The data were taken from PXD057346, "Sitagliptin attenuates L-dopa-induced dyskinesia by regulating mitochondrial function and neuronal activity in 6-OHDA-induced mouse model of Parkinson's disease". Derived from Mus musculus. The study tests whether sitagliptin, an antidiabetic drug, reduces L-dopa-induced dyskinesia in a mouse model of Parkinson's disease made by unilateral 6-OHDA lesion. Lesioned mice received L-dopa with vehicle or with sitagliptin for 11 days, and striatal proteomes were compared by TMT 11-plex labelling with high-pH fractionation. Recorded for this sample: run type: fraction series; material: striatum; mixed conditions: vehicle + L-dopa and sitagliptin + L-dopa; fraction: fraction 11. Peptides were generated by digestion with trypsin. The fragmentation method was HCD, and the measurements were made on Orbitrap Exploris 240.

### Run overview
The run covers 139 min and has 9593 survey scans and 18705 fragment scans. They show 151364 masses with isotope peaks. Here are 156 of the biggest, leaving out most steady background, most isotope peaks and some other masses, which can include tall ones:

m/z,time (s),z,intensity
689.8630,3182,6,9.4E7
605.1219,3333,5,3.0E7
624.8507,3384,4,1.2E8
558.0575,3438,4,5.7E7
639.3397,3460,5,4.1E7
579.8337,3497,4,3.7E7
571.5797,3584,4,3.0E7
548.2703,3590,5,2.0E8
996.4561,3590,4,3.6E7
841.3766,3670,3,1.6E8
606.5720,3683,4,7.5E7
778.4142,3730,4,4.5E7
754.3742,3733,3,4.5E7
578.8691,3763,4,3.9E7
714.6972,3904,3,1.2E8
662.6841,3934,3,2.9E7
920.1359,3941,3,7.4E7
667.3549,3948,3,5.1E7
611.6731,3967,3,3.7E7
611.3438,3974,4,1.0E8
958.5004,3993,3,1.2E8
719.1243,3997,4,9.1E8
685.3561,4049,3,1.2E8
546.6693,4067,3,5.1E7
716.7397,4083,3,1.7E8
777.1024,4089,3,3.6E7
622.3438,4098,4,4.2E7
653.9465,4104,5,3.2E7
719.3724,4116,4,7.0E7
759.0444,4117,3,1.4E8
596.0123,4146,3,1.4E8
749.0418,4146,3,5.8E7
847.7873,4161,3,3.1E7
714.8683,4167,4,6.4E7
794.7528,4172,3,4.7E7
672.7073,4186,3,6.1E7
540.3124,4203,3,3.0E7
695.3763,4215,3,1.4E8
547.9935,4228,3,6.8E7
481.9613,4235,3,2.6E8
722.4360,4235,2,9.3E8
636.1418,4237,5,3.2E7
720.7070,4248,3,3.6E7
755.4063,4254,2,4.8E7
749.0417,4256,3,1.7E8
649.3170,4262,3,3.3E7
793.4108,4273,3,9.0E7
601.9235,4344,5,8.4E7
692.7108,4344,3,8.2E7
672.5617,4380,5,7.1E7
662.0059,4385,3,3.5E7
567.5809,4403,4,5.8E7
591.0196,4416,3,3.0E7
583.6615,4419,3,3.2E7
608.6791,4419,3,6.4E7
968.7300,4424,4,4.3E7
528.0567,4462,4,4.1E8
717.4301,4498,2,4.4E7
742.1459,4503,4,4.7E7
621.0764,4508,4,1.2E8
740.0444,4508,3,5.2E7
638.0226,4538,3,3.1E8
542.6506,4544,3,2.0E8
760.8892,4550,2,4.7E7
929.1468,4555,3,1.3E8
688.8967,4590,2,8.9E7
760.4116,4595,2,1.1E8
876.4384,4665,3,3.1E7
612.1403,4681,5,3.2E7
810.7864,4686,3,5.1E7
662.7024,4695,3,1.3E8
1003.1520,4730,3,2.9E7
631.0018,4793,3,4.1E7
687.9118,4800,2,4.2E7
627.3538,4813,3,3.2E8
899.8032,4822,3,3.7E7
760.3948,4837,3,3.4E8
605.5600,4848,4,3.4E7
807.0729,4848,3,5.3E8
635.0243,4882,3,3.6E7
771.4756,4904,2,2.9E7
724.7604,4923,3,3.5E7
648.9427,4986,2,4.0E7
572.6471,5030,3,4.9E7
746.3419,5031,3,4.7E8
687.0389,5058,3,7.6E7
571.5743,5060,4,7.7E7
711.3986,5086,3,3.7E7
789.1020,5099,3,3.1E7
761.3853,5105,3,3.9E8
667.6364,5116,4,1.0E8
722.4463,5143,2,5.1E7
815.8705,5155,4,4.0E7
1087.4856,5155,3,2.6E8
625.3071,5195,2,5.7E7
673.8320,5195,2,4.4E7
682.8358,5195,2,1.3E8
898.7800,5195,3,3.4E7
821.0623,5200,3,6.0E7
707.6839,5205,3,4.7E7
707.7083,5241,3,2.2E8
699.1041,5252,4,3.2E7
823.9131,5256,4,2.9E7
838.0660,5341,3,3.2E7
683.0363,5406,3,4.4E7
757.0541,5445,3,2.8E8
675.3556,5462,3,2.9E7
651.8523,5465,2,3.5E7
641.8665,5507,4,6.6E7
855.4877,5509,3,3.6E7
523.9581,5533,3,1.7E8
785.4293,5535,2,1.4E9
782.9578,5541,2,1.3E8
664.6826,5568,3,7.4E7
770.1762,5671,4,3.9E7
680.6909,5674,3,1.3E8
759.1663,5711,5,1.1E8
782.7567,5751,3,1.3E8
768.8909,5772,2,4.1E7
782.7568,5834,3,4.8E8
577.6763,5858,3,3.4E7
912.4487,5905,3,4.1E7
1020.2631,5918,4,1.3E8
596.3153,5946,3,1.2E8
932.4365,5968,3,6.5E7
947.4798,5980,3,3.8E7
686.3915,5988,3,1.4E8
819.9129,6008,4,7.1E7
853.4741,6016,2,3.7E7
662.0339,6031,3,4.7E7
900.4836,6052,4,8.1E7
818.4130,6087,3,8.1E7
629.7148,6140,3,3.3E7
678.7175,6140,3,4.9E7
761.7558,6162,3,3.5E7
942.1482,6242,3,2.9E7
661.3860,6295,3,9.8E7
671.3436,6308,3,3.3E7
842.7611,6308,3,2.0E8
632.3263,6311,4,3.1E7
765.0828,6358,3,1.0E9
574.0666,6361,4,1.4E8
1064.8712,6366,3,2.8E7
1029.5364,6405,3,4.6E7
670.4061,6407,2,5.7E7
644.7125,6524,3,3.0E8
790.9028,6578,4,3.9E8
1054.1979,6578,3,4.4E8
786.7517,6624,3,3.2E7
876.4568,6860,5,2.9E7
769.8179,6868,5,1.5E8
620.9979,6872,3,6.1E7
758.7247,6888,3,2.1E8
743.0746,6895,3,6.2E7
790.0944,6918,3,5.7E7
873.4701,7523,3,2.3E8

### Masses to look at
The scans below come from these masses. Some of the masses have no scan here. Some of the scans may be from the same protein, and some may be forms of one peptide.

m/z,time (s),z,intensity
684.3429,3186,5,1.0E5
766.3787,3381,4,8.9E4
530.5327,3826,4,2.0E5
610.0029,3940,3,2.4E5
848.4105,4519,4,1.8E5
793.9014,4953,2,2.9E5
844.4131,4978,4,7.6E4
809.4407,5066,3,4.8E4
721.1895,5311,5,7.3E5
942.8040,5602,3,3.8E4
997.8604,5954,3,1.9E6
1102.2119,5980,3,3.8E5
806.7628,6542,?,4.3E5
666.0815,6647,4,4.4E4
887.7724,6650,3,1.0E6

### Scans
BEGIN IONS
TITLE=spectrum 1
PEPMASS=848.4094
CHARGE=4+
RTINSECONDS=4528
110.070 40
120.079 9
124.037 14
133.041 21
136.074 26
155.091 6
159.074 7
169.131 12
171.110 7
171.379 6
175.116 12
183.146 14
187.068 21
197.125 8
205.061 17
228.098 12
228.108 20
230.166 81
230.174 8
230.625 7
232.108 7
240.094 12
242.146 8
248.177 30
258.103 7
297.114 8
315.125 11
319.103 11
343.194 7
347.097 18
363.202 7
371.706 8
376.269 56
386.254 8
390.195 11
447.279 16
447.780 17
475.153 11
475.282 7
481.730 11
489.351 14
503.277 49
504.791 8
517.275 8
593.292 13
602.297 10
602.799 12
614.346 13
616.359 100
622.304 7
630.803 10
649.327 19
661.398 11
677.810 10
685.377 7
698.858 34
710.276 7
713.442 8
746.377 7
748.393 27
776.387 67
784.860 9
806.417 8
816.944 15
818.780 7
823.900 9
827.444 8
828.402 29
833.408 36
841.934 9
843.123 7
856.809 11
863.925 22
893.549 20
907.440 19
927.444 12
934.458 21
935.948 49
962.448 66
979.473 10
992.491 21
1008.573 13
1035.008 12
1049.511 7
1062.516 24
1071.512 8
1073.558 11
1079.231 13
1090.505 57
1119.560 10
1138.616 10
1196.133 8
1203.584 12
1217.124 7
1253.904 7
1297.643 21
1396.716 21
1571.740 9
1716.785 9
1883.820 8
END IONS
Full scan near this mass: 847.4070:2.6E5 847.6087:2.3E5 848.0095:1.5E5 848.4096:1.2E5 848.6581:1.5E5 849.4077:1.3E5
Fragment annotation: {"133.041": "immonium C(cam)", "159.074": "internal SA", "171.110": "internal LG", "187.068": "internal GE", "205.061": "internal GM(ox)", "230.166": "whole tag", "240.094": "internal EQ-H2O", "242.146": "internal QL", "258.103": "internal EQ", "297.114": "internal GEQ-H2O", "315.125": "internal GEQ", "319.103": "internal SAC(cam)", "347.097": "internal C(cam)GE", "376.269": "y1", "390.195": "b1", "447.279": "y3(2+)", "447.780": "y3(2+) iso1", "475.153": "internal C(cam)GEQ", "475.282": "a2", "503.277": "b2", "504.791": "y4(2+)", "616.359": "b3", "649.327": "y6(2+)", "698.858": "y7(2+)", "748.393": "y8(2+)", "776.387": "b4", "828.402": "y9(2+)", "833.408": "b5", "863.925": "y10(2+)", "893.549": "y3", "907.440": "y11(2+)", "927.444": "y12-NH3(2+)", "934.458": "a6", "935.948": "y12(2+)", "962.448": "b6", "992.491": "y13(2+)", "1008.573": "y4", "1062.516": "a7", "1090.505": "b7", "1203.584": "b8", "1297.643": "y6", "1396.716": "y7"}
Suggested sequence: (tmt)-C(cam)ILC(cam)GEQLGM(ox)LGSAC(cam)VVC(cam)EDC(cam)K(tmt)K(tmt) (confidence 0.99)
From: Rabphilin-3A (Rph3a, P47708)

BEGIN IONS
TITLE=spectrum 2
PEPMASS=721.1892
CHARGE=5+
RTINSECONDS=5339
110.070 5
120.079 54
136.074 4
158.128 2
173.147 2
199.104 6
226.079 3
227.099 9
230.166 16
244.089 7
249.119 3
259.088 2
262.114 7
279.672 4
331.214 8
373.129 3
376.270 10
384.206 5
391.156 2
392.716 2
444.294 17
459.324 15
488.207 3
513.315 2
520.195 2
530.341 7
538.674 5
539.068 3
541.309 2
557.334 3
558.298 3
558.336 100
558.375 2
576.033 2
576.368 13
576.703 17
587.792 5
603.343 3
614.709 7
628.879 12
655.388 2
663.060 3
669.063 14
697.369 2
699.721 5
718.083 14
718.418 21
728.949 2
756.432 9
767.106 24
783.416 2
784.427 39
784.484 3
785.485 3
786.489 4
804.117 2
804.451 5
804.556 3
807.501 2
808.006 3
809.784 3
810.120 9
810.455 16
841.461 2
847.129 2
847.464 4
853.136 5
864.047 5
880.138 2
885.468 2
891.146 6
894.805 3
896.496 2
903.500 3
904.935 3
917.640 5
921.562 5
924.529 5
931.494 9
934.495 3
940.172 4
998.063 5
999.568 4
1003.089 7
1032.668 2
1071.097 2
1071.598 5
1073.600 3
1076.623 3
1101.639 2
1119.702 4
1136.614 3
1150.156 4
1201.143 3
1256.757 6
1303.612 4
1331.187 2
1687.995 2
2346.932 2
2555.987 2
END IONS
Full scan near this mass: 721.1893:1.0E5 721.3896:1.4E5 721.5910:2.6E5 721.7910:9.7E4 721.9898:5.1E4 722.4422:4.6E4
Fragment annotation: {"110.070": "immonium H", "120.079": "immonium F", "136.074": "immonium Y", "199.104": "internal PE-CO", "226.079": "internal NE-H2O", "227.099": "internal PE", "230.166": "whole tag", "244.089": "internal NE", "259.088": "internal EE", "262.114": "internal FN", "331.214": "b1", "373.129": "internal NEE", "376.270": "y1", "391.156": "internal EFN", "444.294": "b2", "459.324": "y4(2+)", "488.207": "internal NPEF", "520.195": "internal EFNE", "530.341": "a3", "538.674": "y8(3+)", "541.309": "b3-NH3", "558.336": "b3", "576.368": "y9(3+)", "576.703": "y9(3+) iso1", "614.709": "y10(3+)", "628.879": "y7(2+)", "655.388": "b4", "669.063": "y11(3+)", "697.369": "internal K(tmt)HSD", "718.083": "y12(3+)", "718.418": "y12(3+) iso1", "756.432": "a5", "767.106": "y13(3+)", "784.427": "b5", "804.556": "y3", "807.501": "y8(2+)", "808.006": "y8(2+) iso1", "810.120": "y14(3+)", "810.455": "y14(3+) iso1", "853.136": "y15(3+)", "864.047": "y9(2+)", "891.146": "y16(3+)", "903.500": "a6", "917.640": "y4", "921.562": "y10(2+)", "931.494": "b6", "940.172": "y17(3+)", "1003.089": "y11(2+)", "1032.668": "y5", "1076.623": "y12(2+)", "1119.702": "y6", "1150.156": "y13(2+)", "1256.757": "y7", "1303.612": "b9"}
Suggested sequence: (tmt)-TLNPEFNEEFFYDIK(tmt)HSDLAK(tmt)K(tmt) (confidence 0.99)
From: Rabphilin-3A (Rph3a, P47708)

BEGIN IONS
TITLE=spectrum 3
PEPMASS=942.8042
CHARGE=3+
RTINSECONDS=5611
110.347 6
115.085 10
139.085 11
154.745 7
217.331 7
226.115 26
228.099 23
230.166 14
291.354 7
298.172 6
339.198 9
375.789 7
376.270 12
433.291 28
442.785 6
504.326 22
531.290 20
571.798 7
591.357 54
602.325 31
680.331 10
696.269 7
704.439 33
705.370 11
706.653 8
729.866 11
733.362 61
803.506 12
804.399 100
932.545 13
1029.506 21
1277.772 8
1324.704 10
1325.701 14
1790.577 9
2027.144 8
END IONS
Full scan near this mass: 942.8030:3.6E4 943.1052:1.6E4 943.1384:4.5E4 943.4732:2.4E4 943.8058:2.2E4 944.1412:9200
Fragment annotation: {"226.115": "internal PQ", "230.166": "whole tag", "339.198": "internal PQL", "376.270": "y1", "433.291": "y2", "504.326": "y3", "531.290": "b3", "591.357": "y4", "602.325": "b4", "704.439": "y5", "705.370": "a5", "733.362": "b5", "803.506": "y6", "804.399": "b6", "932.545": "y7", "1029.506": "b8", "1324.704": "b11-H2O", "1325.701": "b11-H2O iso1"}
Suggested sequence: (tmt)-ATEAMAPQLSLDNC(cam)YEVLSAGK(tmt) (confidence 0.99)
From: Kelch repeat and BTB domain-containing protein 11 (Kbtbd11, Q8BNW9)

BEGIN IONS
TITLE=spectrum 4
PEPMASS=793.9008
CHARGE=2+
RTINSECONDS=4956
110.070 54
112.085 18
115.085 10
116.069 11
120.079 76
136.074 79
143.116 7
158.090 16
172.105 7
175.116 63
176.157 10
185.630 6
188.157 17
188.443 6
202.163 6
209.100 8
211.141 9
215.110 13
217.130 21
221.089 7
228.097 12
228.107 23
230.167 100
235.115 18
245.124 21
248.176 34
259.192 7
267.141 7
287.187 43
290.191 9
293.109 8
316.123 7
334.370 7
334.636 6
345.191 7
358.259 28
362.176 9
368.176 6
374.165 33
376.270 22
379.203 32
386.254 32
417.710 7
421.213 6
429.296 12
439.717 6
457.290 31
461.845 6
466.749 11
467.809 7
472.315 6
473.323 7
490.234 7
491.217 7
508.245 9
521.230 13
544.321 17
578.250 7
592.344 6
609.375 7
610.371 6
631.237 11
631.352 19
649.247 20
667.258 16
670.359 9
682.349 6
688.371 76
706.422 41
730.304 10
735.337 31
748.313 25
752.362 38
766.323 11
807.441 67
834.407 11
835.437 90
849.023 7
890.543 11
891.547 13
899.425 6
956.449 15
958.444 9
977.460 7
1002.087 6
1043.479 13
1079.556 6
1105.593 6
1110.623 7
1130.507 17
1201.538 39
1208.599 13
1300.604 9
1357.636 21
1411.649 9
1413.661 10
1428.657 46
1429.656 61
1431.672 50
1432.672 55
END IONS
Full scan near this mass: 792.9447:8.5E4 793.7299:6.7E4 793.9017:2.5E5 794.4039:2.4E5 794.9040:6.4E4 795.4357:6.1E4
Fragment annotation: {"112.085": "immonium R-NH3", "120.079": "immonium F", "158.090": "y1-NH3", "175.116": "y1", "215.110": "y2-NH3", "230.167": "whole tag", "259.192": "a1", "287.187": "b1", "358.259": "a2", "362.176": "y3-NH3", "374.165": "internal PFE", "379.203": "y3", "386.254": "b2", "429.296": "a3", "457.290": "b3", "490.234": "y4-H2O", "491.217": "y4-NH3", "508.245": "y4", "521.230": "internal FPFE", "544.321": "b4", "578.250": "internal PFEFG", "631.352": "b5", "670.359": "b6-H2O", "688.371": "b6", "735.337": "y6-NH3", "752.362": "y6", "807.441": "a7", "835.437": "b7", "899.425": "y7", "956.449": "y8", "1043.479": "y9", "1079.556": "b9", "1130.507": "y10", "1201.538": "y11", "1208.599": "b10", "1300.604": "y12"}
Suggested sequence: (tmt)-GVASSGFPFEFGR (confidence 0.99)
From: TBC1 domain family member 2B (Tbc1d2b, Q3U0J8)

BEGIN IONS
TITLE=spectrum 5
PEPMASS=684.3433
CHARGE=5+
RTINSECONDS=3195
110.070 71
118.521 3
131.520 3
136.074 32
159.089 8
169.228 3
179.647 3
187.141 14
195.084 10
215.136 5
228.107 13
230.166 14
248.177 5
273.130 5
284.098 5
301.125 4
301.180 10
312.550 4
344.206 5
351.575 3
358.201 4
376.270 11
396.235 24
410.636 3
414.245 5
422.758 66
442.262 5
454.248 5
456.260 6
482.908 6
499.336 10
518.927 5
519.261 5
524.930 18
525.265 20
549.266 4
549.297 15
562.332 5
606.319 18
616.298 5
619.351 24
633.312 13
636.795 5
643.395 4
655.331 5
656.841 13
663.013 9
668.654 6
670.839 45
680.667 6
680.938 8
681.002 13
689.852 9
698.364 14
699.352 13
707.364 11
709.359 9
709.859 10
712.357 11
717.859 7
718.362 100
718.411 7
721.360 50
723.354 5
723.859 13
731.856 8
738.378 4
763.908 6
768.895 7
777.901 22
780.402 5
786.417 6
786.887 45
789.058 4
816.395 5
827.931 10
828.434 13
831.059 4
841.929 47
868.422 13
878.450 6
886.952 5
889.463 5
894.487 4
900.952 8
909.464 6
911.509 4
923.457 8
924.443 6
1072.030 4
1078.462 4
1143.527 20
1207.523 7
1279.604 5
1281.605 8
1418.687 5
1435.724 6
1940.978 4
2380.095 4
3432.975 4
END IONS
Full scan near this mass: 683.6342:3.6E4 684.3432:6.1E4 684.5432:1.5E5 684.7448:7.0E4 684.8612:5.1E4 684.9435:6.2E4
Fragment annotation: {"110.070": "immonium H", "136.074": "immonium Y", "159.089": "immonium W", "187.141": "internal TL-CO", "195.084": "internal HG", "215.136": "internal TL", "230.166": "whole tag", "273.130": "internal WN-CO", "301.125": "internal WN", "301.180": "b3(2+)", "344.206": "b1", "358.201": "b4(2+)", "376.270": "y1", "396.235": "y4(2+)", "456.260": "b6(2+)", "524.930": "y11(3+)", "525.265": "y11(3+) iso1", "549.297": "b7(2+)", "606.319": "b8(2+)", "633.312": "y8(2+)", "643.395": "y3-NH3", "670.839": "b9(2+)", "680.667": "b15(3+)", "680.938": "precursor-NH3(5+)", "681.002": "b15(3+) iso1", "689.852": "y9(2+)", "698.364": "b4-NH3", "709.359": "y10-H2O(2+)", "709.859": "y10-H2O(2+) iso1", "712.357": "b10-H2O(2+)", "718.362": "y10(2+)", "721.360": "b10(2+)", "768.895": "b11-H2O(2+)", "777.901": "b11(2+)", "786.887": "y11(2+)", "841.929": "b12(2+)", "868.422": "y12(2+)", "889.463": "y5-NH3", "894.487": "b6-NH3", "911.509": "b6", "923.457": "b13(2+)", "1418.687": "y10-NH3", "1435.724": "y10"}
Suggested sequence: (tmt)-NTRNPVWNETLQYHGITEEDMQRK(tmt) (confidence 0.99)
From: Rabphilin-3A (Rph3a, P47708)

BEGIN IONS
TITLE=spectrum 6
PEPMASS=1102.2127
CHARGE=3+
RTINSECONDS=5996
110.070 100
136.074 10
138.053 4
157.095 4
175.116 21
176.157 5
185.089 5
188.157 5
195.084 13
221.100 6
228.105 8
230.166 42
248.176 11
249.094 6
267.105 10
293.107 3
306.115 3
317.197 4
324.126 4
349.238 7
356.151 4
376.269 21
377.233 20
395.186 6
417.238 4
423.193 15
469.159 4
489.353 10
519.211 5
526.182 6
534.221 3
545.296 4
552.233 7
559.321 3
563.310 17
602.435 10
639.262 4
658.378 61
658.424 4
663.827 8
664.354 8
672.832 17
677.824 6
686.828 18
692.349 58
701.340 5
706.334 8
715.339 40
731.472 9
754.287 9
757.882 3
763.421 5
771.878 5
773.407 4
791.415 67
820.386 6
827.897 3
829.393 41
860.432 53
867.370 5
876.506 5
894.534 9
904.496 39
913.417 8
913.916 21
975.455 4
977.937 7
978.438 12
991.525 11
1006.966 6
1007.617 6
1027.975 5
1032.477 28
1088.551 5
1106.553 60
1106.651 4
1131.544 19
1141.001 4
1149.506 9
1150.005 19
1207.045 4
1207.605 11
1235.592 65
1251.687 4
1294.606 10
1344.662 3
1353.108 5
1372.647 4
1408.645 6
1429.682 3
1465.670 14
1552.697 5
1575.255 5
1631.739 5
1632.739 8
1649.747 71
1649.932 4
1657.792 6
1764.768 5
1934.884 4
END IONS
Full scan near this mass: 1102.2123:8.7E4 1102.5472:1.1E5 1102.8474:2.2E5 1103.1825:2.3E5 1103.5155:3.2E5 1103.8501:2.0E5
Fragment annotation: {"136.074": "immonium Y", "230.166": "whole tag", "317.197": "b1", "376.269": "y1", "489.353": "y2", "559.321": "b3", "602.435": "y3", "731.472": "y4", "894.534": "y5", "913.417": "b14(2+)", "977.937": "b15(2+)", "978.438": "b15(2+) iso1", "1007.617": "y6", "1141.001": "b18-NH3(2+)", "1149.506": "b18(2+)", "1150.005": "b18(2+) iso1", "1251.687": "y8", "1408.645": "b22(2+)"}
Suggested sequence: (tmt)-SLETGRVYTQC(cam)EGDEVEDLYELLK(tmt) (confidence 0.90)
From: Diphthine--ammonia ligase (Dph6, Q9CQ28)
Further peaks fit a co-eluting peptide: (tmt)-FWEVISDEHGIDPSGNYVGDSDLQLER [z=3] - y1 175.116, y3 417.238, y4 545.296, b2 563.310, y5 658.378, b3 692.349, y6 773.407, b4 791.415, y7 860.432, b5 904.496, y8 975.455, b6 991.525, y9 1032.477, b7 1106.553, y10 1131.544, b8 1235.592, y11 1294.606, b9 1372.647, y13 1465.670, y14 1552.697, y15 1649.747, y16 1764.768, y18 1934.884

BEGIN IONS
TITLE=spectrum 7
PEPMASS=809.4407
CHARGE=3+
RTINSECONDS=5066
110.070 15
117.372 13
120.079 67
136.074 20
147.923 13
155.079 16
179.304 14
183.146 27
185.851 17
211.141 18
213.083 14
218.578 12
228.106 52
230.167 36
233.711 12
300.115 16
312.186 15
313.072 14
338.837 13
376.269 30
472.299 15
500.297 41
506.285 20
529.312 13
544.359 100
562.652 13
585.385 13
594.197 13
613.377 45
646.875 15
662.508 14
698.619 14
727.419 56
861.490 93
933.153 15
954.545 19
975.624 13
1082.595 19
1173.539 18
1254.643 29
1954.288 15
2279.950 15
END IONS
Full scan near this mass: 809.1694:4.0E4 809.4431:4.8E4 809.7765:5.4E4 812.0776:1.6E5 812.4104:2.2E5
Fragment annotation: {"136.074": "immonium Y", "155.079": "internal PG", "183.146": "internal PL-CO", "211.141": "internal PL", "213.083": "internal DP", "230.167": "whole tag", "312.186": "internal PLT", "376.269": "y1", "472.299": "a3", "500.297": "b3", "529.312": "y8-H2O(2+)", "544.359": "y3", "585.385": "a4", "613.377": "b4", "727.419": "b5", "861.490": "y6", "954.545": "b7", "1082.595": "b9", "1254.643": "b11"}
Suggested sequence: (tmt)-GNVLNLNGAGDPLTPGYPAK(tmt) (confidence 0.90)
From: N-acetylated-alpha-linked acidic dipeptidase 2 (Naalad2, Q9CZR2)

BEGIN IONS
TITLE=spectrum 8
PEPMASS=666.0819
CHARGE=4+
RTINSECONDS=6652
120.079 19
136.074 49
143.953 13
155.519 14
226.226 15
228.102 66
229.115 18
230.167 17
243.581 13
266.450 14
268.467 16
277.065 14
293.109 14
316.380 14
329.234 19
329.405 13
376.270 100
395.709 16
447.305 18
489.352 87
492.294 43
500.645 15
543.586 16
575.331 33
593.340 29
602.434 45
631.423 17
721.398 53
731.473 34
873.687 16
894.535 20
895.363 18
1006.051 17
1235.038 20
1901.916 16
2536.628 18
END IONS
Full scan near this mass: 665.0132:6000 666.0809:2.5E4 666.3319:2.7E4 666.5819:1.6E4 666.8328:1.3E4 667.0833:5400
Relative to scan 6, this peptide measures about 643.32 Da lighter. The peaks in common include scan 6's y1, y2, y3, y4 and y5.
Fragment annotation: {"136.074": "immonium Y", "229.115": "internal EV", "230.167": "whole tag", "293.109": "internal YE", "329.234": "b1", "376.270": "y1", "489.352": "y2", "492.294": "b2", "575.331": "b3-H2O", "593.340": "b3", "602.434": "y3", "721.398": "b4", "731.473": "y4", "894.535": "y5"}
Suggested sequence: (tmt)-VYTQC(cam)EGDEVEDLYELLK(tmt) (confidence 0.99)
From: Diphthine--ammonia ligase (Dph6, Q9CQ28)

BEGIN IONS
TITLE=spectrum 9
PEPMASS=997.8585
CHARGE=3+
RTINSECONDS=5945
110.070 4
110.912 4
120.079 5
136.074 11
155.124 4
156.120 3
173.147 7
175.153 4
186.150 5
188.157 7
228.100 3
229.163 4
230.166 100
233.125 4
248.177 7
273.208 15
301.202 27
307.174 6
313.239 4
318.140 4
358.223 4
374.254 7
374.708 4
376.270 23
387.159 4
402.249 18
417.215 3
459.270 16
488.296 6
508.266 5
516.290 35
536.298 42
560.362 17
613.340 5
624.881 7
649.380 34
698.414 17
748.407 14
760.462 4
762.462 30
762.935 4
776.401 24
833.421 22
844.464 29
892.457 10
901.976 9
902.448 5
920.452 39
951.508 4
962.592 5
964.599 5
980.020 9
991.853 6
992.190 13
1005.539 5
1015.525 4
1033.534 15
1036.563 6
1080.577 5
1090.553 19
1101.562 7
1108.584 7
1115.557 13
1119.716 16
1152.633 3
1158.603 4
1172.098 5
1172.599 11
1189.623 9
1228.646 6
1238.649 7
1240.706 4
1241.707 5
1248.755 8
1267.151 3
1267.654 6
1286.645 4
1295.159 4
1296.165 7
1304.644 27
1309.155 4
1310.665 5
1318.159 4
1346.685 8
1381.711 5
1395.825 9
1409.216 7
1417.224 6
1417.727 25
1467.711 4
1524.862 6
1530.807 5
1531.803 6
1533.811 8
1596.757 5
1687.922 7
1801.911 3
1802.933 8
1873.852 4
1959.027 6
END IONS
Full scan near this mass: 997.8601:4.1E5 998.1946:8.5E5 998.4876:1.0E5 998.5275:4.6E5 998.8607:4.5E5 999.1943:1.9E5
Fragment annotation: {"120.079": "immonium F", "136.074": "immonium Y", "230.166": "whole tag", "273.208": "a1", "301.202": "b1", "318.140": "internal GPY", "374.254": "a2", "376.270": "y1", "402.249": "b2", "459.270": "b3", "488.296": "a4", "516.290": "b4", "536.298": "y2", "560.362": "y5(2+)", "613.340": "b5", "624.881": "y6(2+)", "649.380": "y3", "698.414": "y7(2+)", "748.407": "a6", "762.462": "y4", "762.935": "y8(2+)", "776.401": "b6", "833.421": "b7", "844.464": "y9(2+)", "892.457": "a8", "901.976": "y10(2+)", "902.448": "b8-H2O", "920.452": "b8", "951.508": "y11(2+)", "980.020": "y12(2+)", "991.853": "precursor-H2O(3+)", "992.190": "precursor-NH3(3+)", "1005.539": "a9", "1015.525": "b9-H2O", "1033.534": "b9", "1036.563": "y13(2+)", "1090.553": "b10", "1108.584": "y15(2+)", "1115.557": "b17(2+)", "1119.716": "y5", "1172.098": "b18(2+)", "1172.599": "b18(2+) iso1", "1189.623": "b11", "1228.646": "b19(2+)", "1238.649": "y17(2+)", "1248.755": "y6", "1267.151": "y18(2+)", "1267.654": "y18(2+) iso1", "1286.645": "b12-H2O", "1304.644": "b12", "1395.825": "y7", "1467.711": "b13", "1524.862": "y8", "1596.757": "b14", "1687.922": "y9", "1802.933": "y10", "1959.027": "y12"}
Suggested sequence: (tmt)-ATGGPYGSLGVDYEFEK(tmt)LLC(cam)K(tmt) (confidence 0.99)
From: Heat shock 70 kDa protein 12A (Hspa12a, Q8K0U4)

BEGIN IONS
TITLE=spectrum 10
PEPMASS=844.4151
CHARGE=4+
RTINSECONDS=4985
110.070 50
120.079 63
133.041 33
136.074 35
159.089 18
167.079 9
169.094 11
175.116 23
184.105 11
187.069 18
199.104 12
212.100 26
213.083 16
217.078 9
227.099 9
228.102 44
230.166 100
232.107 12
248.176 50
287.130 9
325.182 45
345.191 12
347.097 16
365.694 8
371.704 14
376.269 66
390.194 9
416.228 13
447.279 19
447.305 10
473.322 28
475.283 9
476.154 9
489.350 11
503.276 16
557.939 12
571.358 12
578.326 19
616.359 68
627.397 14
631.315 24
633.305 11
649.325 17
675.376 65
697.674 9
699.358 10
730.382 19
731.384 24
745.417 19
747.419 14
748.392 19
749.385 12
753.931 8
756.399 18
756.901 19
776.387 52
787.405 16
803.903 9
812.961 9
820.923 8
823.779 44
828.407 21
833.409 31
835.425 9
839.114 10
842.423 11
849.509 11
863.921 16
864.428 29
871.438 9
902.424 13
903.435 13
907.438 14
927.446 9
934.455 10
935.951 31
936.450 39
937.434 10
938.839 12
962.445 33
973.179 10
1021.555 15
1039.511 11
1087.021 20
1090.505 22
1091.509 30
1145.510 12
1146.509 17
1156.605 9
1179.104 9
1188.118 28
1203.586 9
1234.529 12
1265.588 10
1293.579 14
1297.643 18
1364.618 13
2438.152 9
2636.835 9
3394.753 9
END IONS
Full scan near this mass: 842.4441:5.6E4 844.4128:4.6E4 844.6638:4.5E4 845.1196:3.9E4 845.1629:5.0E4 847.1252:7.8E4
Compared with scan 1, this peptide measures about 15.98 Da lighter. The peaks in common include that scan's y3(2+), y6, y6(2+), y8(2+), y9(2+), y10(2+), y11(2+) and y12(2+).
Fragment annotation: {"133.041": "immonium C(cam)", "230.166": "whole tag", "347.097": "internal C(cam)GE", "376.269": "y1", "390.194": "b1", "447.279": "y3(2+)", "475.283": "a2", "503.276": "b2", "616.359": "b3", "649.325": "y6(2+)", "748.392": "y8(2+)", "776.387": "b4", "828.407": "y9(2+)", "833.409": "b5", "863.921": "y10(2+)", "864.428": "y10(2+) iso1", "907.438": "y11(2+)", "934.455": "a6", "935.951": "y12(2+)", "936.450": "y12(2+) iso1", "962.445": "b6", "1090.505": "b7", "1091.509": "b7 iso1", "1203.586": "b8", "1297.643": "y6"}
Suggested sequence: (tmt)-C(cam)ILC(cam)GEQLGMLGSAC(cam)VVC(cam)EDC(cam)K(tmt)K(tmt) (confidence 0.99)
From: Rabphilin-3A (Rph3a, P47708)

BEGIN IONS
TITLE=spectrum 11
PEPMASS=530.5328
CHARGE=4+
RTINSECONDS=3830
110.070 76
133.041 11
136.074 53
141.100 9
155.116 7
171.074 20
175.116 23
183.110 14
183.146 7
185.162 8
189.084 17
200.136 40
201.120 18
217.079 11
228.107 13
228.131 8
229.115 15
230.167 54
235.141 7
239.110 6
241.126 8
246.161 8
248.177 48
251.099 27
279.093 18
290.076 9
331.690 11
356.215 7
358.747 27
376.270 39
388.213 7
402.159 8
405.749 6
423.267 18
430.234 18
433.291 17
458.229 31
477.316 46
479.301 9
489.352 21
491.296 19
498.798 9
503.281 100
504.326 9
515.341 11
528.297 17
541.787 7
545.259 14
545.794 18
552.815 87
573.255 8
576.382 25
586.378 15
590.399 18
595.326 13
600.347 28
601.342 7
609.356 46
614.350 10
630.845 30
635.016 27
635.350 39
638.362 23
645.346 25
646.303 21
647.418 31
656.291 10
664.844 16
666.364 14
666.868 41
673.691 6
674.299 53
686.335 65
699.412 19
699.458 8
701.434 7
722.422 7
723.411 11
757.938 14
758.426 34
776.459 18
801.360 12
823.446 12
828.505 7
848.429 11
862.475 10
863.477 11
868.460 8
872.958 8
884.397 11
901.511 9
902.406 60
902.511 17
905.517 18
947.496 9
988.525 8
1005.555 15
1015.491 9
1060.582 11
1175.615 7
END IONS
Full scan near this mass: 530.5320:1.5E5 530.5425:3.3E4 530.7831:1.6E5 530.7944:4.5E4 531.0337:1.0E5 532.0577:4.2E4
Fragment annotation: no assignments
Suggested sequence: no confident match

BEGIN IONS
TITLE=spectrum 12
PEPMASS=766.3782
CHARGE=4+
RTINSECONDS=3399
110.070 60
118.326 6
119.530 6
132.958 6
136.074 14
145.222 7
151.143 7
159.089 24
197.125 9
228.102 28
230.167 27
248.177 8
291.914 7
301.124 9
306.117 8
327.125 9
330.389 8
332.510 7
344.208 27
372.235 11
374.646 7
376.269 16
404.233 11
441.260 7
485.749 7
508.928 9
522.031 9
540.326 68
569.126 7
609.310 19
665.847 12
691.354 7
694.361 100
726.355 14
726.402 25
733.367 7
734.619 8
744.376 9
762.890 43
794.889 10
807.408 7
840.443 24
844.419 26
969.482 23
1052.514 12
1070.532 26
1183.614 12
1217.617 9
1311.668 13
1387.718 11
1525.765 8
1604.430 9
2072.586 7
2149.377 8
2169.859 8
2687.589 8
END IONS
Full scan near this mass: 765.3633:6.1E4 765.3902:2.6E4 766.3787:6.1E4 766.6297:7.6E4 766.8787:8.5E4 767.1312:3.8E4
Fragment annotation: {"110.070": "immonium H", "136.074": "immonium Y", "159.089": "immonium W", "197.125": "internal PV", "230.167": "whole tag", "301.124": "internal WN", "344.208": "b1", "372.235": "y4-CH4SO(2+)", "376.269": "y1", "404.233": "y4(2+)", "441.260": "b2", "540.326": "b3", "694.361": "y10-CH4SO(2+)", "726.355": "y10(2+)", "726.402": "b4", "762.890": "y11-CH4SO(2+)", "794.889": "y11(2+)", "840.443": "b5", "969.482": "b6", "1052.514": "b7-H2O", "1070.532": "b7", "1183.614": "b8", "1217.617": "y8-CH4SO", "1311.668": "b9", "1387.718": "y10-CH4SO"}
Suggested sequence: (tmt)-NPVWNETLQYHGITEEDM(ox)QRK(tmt) (confidence 0.99)
From: Rabphilin-3A (Rph3a, P47708)

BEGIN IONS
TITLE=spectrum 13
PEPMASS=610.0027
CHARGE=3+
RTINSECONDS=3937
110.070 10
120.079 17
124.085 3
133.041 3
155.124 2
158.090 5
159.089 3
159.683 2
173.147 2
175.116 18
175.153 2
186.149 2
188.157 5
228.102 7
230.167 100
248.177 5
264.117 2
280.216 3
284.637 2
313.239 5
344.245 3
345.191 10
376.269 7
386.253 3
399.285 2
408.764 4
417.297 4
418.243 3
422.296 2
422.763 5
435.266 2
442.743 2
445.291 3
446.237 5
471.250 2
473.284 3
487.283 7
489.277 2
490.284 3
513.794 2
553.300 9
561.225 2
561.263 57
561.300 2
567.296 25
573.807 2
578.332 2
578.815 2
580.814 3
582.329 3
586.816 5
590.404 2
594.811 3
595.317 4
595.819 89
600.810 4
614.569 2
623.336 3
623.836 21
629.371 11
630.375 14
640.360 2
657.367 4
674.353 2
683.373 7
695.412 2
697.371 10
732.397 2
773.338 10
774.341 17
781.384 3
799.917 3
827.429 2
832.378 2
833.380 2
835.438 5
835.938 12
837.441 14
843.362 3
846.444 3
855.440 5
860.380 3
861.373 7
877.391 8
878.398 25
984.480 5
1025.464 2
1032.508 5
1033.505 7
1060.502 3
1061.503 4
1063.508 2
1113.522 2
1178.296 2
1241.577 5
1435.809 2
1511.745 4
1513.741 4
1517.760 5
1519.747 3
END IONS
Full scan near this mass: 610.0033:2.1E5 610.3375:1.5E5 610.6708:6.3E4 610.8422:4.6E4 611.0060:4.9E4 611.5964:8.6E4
Fragment annotation: {"120.079": "immonium F", "133.041": "immonium C(cam)", "158.090": "y1-NH3", "175.116": "y1", "230.167": "whole tag", "418.243": "y3-NH3", "422.763": "b3(2+)", "435.266": "y3", "487.283": "b4(2+)", "567.296": "b5(2+)", "582.329": "y4", "623.836": "b6(2+)", "695.412": "y5", "697.371": "b7(2+)", "855.440": "y6", "984.480": "y7", "1113.522": "y8", "1241.577": "y9"}
Suggested sequence: (tmt)-K(tmt)QEEC(cam)LFFLR (confidence 0.99)
From: Coiled-coil domain-containing protein 181 (Ccdc181, Q80ZU5)

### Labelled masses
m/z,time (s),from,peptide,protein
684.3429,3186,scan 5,(tmt)-NTRNPVWNETLQYHGITEEDMQRK(tmt),Rph3a
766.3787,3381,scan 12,(tmt)-NPVWNETLQYHGITEEDM(ox)QRK(tmt),Rph3a
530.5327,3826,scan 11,unlabelled,-
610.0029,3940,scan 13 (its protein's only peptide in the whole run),(tmt)-K(tmt)QEEC(cam)LFFLR,Ccdc181 (rests on one peptide)
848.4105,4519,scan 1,(tmt)-C(cam)ILC(cam)GEQLGM(ox)LGSAC(cam)VVC(cam)EDC(cam)K(tmt)K(tmt),Rph3a
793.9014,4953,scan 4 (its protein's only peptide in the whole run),(tmt)-GVASSGFPFEFGR,Tbc1d2b (rests on one peptide)
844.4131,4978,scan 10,(tmt)-C(cam)ILC(cam)GEQLGMLGSAC(cam)VVC(cam)EDC(cam)K(tmt)K(tmt),Rph3a
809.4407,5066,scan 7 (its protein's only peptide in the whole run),(tmt)-GNVLNLNGAGDPLTPGYPAK(tmt),Naalad2 (rests on one peptide)
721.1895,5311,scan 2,(tmt)-TLNPEFNEEFFYDIK(tmt)HSDLAK(tmt)K(tmt),Rph3a
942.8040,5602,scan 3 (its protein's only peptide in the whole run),(tmt)-ATEAMAPQLSLDNC(cam)YEVLSAGK(tmt),Kbtbd11 (rests on one peptide)
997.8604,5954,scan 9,(tmt)-ATGGPYGSLGVDYEFEK(tmt)LLC(cam)K(tmt),Hspa12a
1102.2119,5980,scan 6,(tmt)-SLETGRVYTQC(cam)EGDEVEDLYELLK(tmt),Dph6
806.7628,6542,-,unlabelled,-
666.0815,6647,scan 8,(tmt)-VYTQC(cam)EGDEVEDLYELLK(tmt),Dph6
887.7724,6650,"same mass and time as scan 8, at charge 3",(tmt)-VYTQC(cam)EGDEVEDLYELLK(tmt),Dph6

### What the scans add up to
- Scans 1, 2, 5, 10 and 12: 4 peptides of Rabphilin-3A (Rph3a, P47708). These scans cover residues 94-116, 440-463 and 599-620 of its 681 residues.
- Scans 6 and 8: 2 peptides of Diphthine--ammonia ligase (Dph6, Q9CQ28). These scans cover residues 78-101 of its 267 residues.